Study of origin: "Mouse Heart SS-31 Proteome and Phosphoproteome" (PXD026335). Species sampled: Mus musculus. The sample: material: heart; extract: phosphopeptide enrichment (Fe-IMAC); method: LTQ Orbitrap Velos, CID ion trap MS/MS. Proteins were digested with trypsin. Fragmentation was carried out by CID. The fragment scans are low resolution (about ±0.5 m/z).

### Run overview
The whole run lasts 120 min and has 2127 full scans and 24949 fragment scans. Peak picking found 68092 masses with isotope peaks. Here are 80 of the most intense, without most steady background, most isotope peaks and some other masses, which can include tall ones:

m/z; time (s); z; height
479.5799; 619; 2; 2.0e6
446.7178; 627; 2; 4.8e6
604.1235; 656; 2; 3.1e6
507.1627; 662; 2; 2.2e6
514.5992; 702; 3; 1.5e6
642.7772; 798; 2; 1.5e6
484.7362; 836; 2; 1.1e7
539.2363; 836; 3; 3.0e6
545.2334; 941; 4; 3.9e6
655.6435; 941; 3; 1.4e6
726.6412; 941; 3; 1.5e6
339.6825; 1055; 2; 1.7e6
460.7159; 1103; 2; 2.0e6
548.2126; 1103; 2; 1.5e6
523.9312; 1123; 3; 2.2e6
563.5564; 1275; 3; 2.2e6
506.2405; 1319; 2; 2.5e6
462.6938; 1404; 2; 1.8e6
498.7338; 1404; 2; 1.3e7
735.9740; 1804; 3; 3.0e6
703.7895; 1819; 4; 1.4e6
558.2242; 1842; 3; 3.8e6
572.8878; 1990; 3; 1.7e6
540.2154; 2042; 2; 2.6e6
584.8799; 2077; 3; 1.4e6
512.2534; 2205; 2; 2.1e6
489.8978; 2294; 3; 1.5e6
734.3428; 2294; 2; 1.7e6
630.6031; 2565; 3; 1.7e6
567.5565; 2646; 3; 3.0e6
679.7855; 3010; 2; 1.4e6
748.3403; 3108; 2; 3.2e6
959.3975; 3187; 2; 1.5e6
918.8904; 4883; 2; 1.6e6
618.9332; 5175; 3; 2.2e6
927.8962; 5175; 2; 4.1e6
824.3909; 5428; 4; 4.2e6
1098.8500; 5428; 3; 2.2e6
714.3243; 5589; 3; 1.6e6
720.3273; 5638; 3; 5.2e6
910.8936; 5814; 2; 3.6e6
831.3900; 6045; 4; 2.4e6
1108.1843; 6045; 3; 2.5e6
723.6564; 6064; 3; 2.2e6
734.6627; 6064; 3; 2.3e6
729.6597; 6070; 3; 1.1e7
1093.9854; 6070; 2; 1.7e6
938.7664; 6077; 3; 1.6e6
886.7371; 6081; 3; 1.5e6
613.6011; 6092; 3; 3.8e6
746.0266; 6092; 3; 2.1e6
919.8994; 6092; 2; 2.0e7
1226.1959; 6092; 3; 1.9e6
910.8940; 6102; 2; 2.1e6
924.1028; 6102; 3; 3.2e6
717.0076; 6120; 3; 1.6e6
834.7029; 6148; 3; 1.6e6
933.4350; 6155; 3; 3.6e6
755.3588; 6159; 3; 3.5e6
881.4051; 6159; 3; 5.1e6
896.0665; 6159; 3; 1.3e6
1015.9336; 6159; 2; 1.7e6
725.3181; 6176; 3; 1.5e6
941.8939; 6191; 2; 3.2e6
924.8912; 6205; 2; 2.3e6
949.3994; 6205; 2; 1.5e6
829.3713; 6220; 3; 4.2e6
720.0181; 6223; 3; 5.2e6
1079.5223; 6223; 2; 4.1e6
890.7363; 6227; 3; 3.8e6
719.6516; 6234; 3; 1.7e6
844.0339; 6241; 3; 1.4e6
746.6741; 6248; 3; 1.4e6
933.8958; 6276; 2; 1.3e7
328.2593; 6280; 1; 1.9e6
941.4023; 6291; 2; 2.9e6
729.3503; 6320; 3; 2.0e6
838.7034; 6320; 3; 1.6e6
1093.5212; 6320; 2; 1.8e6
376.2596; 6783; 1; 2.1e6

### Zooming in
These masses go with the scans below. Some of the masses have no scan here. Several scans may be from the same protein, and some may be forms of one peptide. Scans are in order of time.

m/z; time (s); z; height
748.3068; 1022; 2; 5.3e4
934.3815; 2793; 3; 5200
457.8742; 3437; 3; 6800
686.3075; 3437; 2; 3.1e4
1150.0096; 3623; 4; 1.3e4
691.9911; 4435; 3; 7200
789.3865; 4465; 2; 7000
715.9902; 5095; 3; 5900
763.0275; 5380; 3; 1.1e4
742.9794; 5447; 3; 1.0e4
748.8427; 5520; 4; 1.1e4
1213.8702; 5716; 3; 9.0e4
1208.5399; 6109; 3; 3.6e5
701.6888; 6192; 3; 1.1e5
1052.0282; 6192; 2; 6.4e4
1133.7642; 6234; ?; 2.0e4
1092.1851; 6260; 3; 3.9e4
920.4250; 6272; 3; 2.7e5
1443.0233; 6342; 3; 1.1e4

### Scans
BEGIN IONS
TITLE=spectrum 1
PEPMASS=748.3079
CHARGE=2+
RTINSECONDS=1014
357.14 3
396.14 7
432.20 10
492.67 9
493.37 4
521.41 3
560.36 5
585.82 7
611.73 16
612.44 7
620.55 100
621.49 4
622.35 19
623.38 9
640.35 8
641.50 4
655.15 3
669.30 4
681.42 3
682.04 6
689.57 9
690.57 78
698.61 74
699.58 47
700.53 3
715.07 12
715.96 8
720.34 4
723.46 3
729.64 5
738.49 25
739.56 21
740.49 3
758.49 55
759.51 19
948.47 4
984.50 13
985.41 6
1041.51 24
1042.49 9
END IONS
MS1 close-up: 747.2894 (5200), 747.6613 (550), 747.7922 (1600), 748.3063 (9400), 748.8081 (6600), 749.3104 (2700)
Ranking:
  ASS(+79.97)EGPEPTQGEAR [fairly confident]
  AS(+79.97)SEGPEPTQGEAR [doubtful]
The fragments leave the site open.
Peak labels for the first candidate:
y12-H3PO4²⁺	620.55
y7	758.49
y10	1041.51
y7 13C	759.51
y9	984.50
y4	432.20
y10 13C	1042.49
y9²⁺	492.67
b7-H3PO4	640.35
y11²⁺	585.82
y9 13C	985.41
y5	560.36
b7-H3PO4 13C	641.50
b7-H2O	720.34
y12²⁺	669.30
y10²⁺	521.41
b4-H3PO4	357.14

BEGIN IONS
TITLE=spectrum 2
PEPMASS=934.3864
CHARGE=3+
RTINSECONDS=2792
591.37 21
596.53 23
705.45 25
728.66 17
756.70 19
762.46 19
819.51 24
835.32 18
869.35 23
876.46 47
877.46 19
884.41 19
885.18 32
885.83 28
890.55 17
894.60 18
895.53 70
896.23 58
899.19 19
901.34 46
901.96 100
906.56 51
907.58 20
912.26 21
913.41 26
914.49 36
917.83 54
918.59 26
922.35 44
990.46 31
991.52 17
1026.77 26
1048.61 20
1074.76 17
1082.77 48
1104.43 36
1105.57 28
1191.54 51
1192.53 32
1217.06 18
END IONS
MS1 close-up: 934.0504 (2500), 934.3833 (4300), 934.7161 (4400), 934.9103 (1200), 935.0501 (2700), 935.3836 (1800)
Ranking:
  AES(+79.97)GPDLRYEM(+15.99)TYSGGGGGGGGGGGGGTSR selected as M+1 [fairly confident]
Peak labels:
y17	1191.54
y24²⁺	1082.77
y12	876.46
p-H3PO4³⁺	901.34
y16	1104.43
y17 13C	1192.53
y14	990.46
y9	705.45
y11	819.51
y17²⁺	596.53
y7	591.37
b21²⁺	1048.61
y10	762.46
y27²⁺	1217.06
y19²⁺	728.66

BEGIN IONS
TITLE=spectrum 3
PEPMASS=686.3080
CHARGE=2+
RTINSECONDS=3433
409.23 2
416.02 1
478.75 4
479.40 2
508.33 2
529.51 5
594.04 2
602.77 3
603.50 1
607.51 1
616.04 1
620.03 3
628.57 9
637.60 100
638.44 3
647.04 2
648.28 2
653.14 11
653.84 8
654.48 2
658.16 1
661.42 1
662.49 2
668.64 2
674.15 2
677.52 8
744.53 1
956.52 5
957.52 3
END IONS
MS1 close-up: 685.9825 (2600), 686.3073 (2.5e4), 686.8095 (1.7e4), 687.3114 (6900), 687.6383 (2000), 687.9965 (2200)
Ranking:
  S(+79.97)FTPDHVVYAR [fairly confident]
Peak labels:
p-H3PO4²⁺	637.60
b5	628.57
p-H2O²⁺	677.52
y8	956.52
y9²⁺	529.51
y8²⁺	478.75
y8 13C	957.52
y10²⁺	602.77
y4	508.33

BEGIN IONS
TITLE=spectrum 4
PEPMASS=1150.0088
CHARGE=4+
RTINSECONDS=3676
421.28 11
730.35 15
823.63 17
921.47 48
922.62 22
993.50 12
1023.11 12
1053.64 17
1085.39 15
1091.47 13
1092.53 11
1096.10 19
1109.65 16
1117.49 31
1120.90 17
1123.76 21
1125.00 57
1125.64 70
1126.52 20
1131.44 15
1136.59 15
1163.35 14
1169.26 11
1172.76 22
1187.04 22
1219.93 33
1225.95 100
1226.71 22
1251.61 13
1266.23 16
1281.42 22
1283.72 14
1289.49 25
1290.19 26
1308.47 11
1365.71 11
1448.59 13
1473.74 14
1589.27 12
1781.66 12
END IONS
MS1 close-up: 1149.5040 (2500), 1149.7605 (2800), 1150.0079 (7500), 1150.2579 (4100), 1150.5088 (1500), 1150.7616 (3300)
Ranking:
  DLSEMHEWMTQAEEEYLERDFEYKTPDELQTAVEEM(+15.99)K selected as M+1 [tentative]
  DLSEMHEWM(+15.99)TQAEEEYLERDFEYKTPDELQTAVEEMK selected as M+1 [doubtful]
  DLSEM(+15.99)HEWMTQAEEEYLERDFEYKTPDELQTAVEEMK selected as M+1 [doubtful]
The fragments leave the site open.
Peak labels for the first candidate:
b18-H2O²⁺	1117.49
y7	823.63
a9	1131.44
b12²⁺ or y18³⁺	730.35
y11	1308.47

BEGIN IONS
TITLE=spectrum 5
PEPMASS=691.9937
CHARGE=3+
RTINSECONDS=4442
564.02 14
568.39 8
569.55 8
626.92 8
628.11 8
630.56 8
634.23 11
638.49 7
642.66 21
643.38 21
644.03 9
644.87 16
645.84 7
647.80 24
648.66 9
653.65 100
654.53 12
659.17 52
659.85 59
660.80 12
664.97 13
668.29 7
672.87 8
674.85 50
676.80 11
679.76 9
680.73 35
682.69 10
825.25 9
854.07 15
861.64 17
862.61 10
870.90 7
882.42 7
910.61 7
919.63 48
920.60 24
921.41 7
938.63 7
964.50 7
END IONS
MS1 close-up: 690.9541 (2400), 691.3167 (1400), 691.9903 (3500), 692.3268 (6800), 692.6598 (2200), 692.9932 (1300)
Ranking:
  VHMITENINTS(+79.97)WGNIHK [leaning]
  VHMITENINT(+79.97)SWGNIHK [doubtful]
  VHMIT(+79.97)ENINTSWGNIHK [doubtful]
The fragments leave the site open.
Peak labels for the first candidate:
y15²⁺	919.63
y14²⁺	854.07
y11²⁺	682.69
b7	825.25
y5	568.39
b16²⁺	964.50
b8	938.63

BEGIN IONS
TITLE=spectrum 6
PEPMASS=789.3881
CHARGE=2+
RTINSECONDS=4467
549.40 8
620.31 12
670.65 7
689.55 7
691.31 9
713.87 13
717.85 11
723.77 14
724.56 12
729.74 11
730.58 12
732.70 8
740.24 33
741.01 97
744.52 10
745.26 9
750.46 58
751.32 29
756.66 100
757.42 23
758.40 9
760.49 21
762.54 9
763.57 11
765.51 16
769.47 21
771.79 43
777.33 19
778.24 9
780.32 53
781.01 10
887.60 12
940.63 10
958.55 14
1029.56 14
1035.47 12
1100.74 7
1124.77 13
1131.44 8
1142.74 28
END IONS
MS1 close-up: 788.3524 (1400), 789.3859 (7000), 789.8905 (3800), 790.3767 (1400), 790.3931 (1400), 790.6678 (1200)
Ranking:
  ASLGTLSQEAALNTSD [fairly confident]
Peak labels:
p-H2O²⁺	780.32
b12	1142.74
b10	958.55
b11	1029.56
y6	620.31
b9	887.60
y10	1035.47
y7	691.31
y5	549.40
y11-NH3	1131.44

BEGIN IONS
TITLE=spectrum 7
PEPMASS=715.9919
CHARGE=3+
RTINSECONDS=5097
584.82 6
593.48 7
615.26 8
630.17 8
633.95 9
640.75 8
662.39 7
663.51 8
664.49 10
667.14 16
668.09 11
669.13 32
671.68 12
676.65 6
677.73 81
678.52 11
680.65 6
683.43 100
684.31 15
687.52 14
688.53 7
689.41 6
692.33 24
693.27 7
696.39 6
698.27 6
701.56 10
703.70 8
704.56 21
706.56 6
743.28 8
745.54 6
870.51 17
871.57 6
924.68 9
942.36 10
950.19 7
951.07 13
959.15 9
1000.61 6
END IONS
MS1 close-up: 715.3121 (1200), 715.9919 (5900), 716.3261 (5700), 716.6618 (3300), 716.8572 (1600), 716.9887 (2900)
Ranking:
  LMAGQEDSNGC(+57.02)INYEAFVK [fairly confident]
Peak labels:
y7	870.51
b17²⁺	951.07
y12²⁺	701.56
y5	593.48
y7 13C	871.57
b18²⁺	1000.61

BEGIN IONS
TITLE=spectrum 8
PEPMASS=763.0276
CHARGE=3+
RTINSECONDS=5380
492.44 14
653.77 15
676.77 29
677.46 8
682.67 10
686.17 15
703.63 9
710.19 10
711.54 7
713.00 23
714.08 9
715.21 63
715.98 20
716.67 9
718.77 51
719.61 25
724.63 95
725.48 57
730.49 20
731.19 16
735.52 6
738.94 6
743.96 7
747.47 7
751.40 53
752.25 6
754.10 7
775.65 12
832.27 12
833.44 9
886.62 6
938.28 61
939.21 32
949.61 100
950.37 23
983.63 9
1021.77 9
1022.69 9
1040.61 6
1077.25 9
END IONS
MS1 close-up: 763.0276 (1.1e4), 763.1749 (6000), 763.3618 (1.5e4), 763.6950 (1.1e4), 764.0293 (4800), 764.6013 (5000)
Ranking:
  GSTS(+79.97)PDLLMHQGPPDTAEIIK [leaning]
  GS(+79.97)TSPDLLMHQGPPDTAEIIK [doubtful]
The fragments leave the site open.
Peak labels for the first candidate:
y19³⁺	715.21
y17²⁺	938.28
y13²⁺	718.77
p-H3PO4³⁺	730.49
y12²⁺	653.77
y9²⁺	492.44
y15²⁺	832.27
y14²⁺	775.65
y9	983.63
y18²⁺	1021.77
y20-H3PO4³⁺	711.54
y10	1040.61
y8	886.62

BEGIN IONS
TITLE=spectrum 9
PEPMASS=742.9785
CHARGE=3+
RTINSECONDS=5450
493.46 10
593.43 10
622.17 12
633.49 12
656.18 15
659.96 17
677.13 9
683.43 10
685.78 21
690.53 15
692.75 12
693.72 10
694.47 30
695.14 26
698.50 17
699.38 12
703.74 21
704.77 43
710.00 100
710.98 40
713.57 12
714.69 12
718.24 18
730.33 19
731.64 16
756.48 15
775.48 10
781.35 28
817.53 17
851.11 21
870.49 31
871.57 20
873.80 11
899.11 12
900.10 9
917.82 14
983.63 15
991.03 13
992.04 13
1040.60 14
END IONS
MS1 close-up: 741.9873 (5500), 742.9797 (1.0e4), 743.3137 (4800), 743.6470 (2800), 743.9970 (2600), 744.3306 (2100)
Ranking:
  LMAGQEDS(+79.97)N(+0.98)GC(+57.02)INYEAFVK [leaning]
  LMAGQEDS(+79.97)NGC(+57.02)INYEAFVK selected as M+1 [doubtful]
  LMAGQEDS(+79.97)NGC(+57.02)IN(+0.98)YEAFVK [doubtful]
Deamidation and a 13C precursor both add about 1 Da.
Peak labels for the first candidate:
p-H3PO4³⁺	710.00
y7	870.49
y7 13C	871.57
y6	756.48
y8	983.63
b16²⁺	917.82
y5	593.43

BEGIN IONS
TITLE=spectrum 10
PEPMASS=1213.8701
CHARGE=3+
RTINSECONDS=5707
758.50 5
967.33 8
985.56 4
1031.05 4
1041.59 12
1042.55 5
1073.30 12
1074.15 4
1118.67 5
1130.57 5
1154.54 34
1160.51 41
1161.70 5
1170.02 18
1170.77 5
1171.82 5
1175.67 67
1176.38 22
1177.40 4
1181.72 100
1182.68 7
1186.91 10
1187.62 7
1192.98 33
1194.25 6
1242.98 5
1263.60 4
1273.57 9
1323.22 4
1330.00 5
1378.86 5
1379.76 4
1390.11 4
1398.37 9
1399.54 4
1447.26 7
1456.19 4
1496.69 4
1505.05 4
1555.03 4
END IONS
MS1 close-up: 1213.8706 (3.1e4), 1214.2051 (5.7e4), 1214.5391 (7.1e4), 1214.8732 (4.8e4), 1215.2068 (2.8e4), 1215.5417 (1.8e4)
Ranking:
  (+42.01)-M(+15.99)EDVTLHIVERPYSGFPDASS(+79.97)EGPEPTQGEAR [tentative]
  (+42.01)-M(+15.99)EDVTLHIVERPYSGFPDAS(+79.97)SEGPEPTQGEAR [doubtful]
  (+42.01)-M(+15.99)EDVTLHIVERPYS(+79.97)GFPDASSEGPEPTQGEAR [doubtful]
The fragments leave the site open.
Peak labels for the first candidate:
b18²⁺	1073.30
y10	1041.59
b21-H3PO4²⁺	1186.91
y26-H3PO4²⁺	1398.37
y24-H3PO4²⁺	1273.57
y26²⁺	1447.26
y11	1170.77
y25-H3PO4²⁺	1330.00
y25²⁺	1378.86
y7	758.50
y11 13C	1171.82
y10 13C	1042.55

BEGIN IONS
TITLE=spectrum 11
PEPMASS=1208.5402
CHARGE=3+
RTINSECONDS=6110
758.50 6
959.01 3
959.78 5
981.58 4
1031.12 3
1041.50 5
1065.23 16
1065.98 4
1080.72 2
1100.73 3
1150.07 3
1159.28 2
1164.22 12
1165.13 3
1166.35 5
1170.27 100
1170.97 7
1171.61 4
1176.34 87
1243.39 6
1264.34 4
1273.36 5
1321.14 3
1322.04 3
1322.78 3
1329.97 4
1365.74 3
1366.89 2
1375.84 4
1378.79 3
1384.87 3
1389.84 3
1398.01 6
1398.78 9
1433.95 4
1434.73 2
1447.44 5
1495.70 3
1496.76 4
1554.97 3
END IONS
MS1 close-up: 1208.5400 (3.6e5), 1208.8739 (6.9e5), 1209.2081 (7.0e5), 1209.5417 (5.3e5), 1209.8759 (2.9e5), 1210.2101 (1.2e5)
Ranking:
  (+42.01)-MEDVTLHIVERPYSGFPDASS(+79.97)EGPEPTQGEAR [tentative]
  (+42.01)-MEDVTLHIVERPYSGFPDAS(+79.97)SEGPEPTQGEAR [tentative]
The fragments leave the site open.
Peak labels for the first candidate:
y11	1170.27
p-H3PO4³⁺	1176.34
b18²⁺	1065.23
b22-H3PO4²⁺	1243.39
y7	758.50
y10	1041.50
y26²⁺	1447.44
y25-H3PO4²⁺	1329.97
b8	981.58
b16²⁺	959.01
b11	1365.74
y14	1495.70
b19²⁺	1100.73
b25-H3PO4²⁺	1384.87
y25²⁺	1378.79
b11 13C	1366.89
y22-H3PO4²⁺	1159.28
b9	1080.72

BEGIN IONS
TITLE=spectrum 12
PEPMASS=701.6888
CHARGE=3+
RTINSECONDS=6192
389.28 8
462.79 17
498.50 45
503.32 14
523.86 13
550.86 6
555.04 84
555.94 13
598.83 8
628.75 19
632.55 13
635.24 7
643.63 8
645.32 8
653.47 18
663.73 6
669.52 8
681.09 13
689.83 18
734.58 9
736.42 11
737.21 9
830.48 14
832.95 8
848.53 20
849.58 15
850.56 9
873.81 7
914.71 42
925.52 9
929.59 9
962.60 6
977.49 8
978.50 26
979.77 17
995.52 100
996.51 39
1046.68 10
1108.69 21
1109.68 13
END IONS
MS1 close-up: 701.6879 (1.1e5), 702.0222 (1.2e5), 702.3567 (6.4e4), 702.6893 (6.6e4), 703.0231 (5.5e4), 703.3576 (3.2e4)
Ranking:
  PLEESSPIAAIFDTENLEK [fairly confident]
Peak labels:
y8 or b10	995.52
y9²⁺ or b11²⁺	555.04
b10²⁺	498.50
b17²⁺	914.71
y8-NH3	978.50
b11 or y9	1108.69
y7	848.53
b12²⁺	628.75
b9²⁺	462.79
y7-H2O	830.48
y4	503.32
y5	632.55
b14²⁺	736.42
y8-H2O or b10-H2O	977.49
y3	389.28

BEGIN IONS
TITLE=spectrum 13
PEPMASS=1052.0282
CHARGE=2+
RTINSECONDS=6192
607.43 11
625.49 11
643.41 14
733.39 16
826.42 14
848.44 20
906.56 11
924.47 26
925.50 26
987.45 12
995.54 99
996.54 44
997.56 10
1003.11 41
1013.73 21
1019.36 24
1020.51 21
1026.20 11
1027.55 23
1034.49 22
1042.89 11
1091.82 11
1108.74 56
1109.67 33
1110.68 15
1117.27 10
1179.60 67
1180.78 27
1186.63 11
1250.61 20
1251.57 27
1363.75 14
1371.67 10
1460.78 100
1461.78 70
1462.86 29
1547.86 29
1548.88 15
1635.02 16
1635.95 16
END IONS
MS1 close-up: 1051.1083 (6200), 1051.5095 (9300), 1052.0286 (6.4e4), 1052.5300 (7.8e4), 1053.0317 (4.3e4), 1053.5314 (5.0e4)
Ranking:
  PLEESSPIAAIFDTENLEK [confident]
Peak labels:
y13	1460.78
y8 or b10	995.54
y13 13C	1461.78
y10	1179.60
y9 or b11	1108.74
y14	1547.86
y10 13C	1180.78
b9	924.47
y11	1250.61
y7	848.44
y6	733.39
y14 13C	1548.88
b6	643.41
y12	1363.75
b9-H2O	906.56
p-H2O²⁺	1042.89

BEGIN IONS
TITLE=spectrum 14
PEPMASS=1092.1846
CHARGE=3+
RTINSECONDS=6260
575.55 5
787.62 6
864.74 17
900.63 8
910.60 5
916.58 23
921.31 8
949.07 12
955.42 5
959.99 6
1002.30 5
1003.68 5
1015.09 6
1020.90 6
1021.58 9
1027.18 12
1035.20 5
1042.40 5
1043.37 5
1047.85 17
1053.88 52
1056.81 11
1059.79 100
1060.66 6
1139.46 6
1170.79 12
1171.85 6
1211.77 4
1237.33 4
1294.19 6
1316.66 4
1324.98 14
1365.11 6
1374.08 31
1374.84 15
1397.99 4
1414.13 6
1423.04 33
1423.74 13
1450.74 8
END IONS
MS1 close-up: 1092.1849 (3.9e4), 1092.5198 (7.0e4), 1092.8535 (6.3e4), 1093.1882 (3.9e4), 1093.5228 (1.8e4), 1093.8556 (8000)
Ranking:
  ATEEPS(+79.97)GTGS(+79.97)DELIKSDQVNGVLVLSLLDK [tentative]
  ATEEPSGT(+79.97)GS(+79.97)DELIKSDQVNGVLVLSLLDK [doubtful]
  ATEEPS(+79.97)GT(+79.97)GSDELIKSDQVNGVLVLSLLDK [doubtful]
  ATEEPS(+79.97)GTGSDELIKS(+79.97)DQVNGVLVLSLLDK [doubtful]
The fragments leave the site open.
Peak labels for the first candidate:
p-H3PO4³⁺	1059.79
y26²⁺	1423.04
y25²⁺	1374.08
y25³⁺ or y26-H3PO4³⁺	916.58
y16²⁺	864.74
y26³⁺	949.07
y11	1170.79
y10	1056.81
y8	900.63
y17²⁺	921.31
b27²⁺	1450.74
y11 13C	1171.85
b22-H3PO4²⁺	1139.46
b24²⁺	1294.19
y7	787.62
y19²⁺	1042.40
b18²⁺	1003.68
y5	575.55
y22²⁺	1211.77
y13	1397.99

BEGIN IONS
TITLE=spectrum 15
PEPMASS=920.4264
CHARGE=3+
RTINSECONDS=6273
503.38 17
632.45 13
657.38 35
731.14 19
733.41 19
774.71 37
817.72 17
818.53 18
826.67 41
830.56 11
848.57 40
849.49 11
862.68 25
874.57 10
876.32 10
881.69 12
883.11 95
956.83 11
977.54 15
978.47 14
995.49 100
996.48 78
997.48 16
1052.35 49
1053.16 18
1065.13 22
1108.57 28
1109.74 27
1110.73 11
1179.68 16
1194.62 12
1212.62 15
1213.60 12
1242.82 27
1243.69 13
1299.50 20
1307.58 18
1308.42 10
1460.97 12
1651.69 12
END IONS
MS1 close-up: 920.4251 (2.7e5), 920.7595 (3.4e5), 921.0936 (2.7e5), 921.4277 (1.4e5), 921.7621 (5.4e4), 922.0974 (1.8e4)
Ranking:
  SSS(+79.97)LSDPLEESSPIAAIFDTENLEK [tentative]
  SS(+79.97)SLSDPLEESSPIAAIFDTENLEK [doubtful]
  SSSLS(+79.97)DPLEESSPIAAIFDTENLEK [doubtful]
  S(+79.97)SSLSDPLEESSPIAAIFDTENLEK [doubtful]
The fragments leave the site open.
Peak labels for the first candidate:
y8	995.49
y19²⁺	1052.35
b16²⁺	826.67
y7	848.57
y14²⁺	774.71
b6	657.38
y9	1108.57
b23²⁺	1242.82
b12	1299.50
y6	733.41
y13²⁺	731.14
b16-H2O²⁺ or y15²⁺	817.72
y4	503.38
y10	1179.68
b11	1212.62
y8-H2O	977.54
y5	632.45
b16	1651.69
b11-H2O	1194.62
y13	1460.97
b11 13C	1213.60
y7 13C	849.49
y7-H2O	830.56
b18²⁺	956.83

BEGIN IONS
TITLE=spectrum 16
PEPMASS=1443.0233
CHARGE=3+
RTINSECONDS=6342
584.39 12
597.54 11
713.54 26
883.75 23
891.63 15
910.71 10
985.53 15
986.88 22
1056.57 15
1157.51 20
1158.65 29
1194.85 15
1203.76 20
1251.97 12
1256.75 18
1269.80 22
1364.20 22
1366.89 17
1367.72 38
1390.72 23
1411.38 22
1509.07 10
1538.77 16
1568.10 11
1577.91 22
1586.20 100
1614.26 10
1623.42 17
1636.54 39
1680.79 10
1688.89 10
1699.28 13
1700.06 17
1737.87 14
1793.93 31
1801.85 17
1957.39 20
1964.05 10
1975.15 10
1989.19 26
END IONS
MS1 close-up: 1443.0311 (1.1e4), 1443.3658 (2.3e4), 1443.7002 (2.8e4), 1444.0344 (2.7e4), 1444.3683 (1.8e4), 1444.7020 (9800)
Ranking: not identified

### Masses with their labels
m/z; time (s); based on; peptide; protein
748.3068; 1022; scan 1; ASS(+79.97)EGPEPTQGEAR (site uncertain); Cavin1
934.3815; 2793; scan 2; AES(+79.97)GPDLRYEM(+15.99)TYSGGGGGGGGGGGGGTSR selected as M+1; Dsp
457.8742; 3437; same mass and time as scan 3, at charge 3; S(+79.97)FTPDHVVYAR; Cavin1
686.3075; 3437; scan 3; S(+79.97)FTPDHVVYAR; Cavin1
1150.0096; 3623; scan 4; DLSEMHEWMTQAEEEYLERDFEYKTPDELQTAVEEM(+15.99)K selected as M+1 (only a guess); Dmd, if the peptide is right
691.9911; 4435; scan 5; VHMITENINTS(+79.97)WGNIHK (site uncertain); Dmd
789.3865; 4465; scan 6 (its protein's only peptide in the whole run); ASLGTLSQEAALNTSD; Acacb (rests on one peptide)
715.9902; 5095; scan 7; LMAGQEDSNGC(+57.02)INYEAFVK; Myl3
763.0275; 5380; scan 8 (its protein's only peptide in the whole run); GSTS(+79.97)PDLLMHQGPPDTAEIIK (site uncertain); Kgd4 (rests on one peptide)
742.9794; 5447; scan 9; LMAGQEDS(+79.97)N(+0.98)GC(+57.02)INYEAFVK (uncertain); Myl3
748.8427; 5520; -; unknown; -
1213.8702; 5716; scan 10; (+42.01)-M(+15.99)EDVTLHIVERPYSGFPDASS(+79.97)EGPEPTQGEAR (site uncertain); Cavin1
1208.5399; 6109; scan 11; (+42.01)-MEDVTLHIVERPYSGFPDASS(+79.97)EGPEPTQGEAR (site uncertain); Cavin1
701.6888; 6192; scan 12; PLEESSPIAAIFDTENLEK; Dsp
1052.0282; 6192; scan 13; PLEESSPIAAIFDTENLEK; Dsp
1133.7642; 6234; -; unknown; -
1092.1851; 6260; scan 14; ATEEPS(+79.97)GTGS(+79.97)DELIKSDQVNGVLVLSLLDK (only a guess); Cavin1, if the peptide is right
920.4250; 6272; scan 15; SSS(+79.97)LSDPLEESSPIAAIFDTENLEK (site uncertain); Dsp
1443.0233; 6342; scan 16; unknown; -

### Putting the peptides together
- Scans 1, 3, 10 and 11: 3 peptides of Caveolae-associated protein 1 (Cavin1, O54724). These scans cover residues 1-32 and 302-312 of its 392 residues. Scan 14 may belong here too.
- Scans 2, 12, 13 and 15: 3 peptides of Desmoplakin (Dsp, E9Q557). These scans cover residues 20-49 and 2618-2642 of its 2883 residues.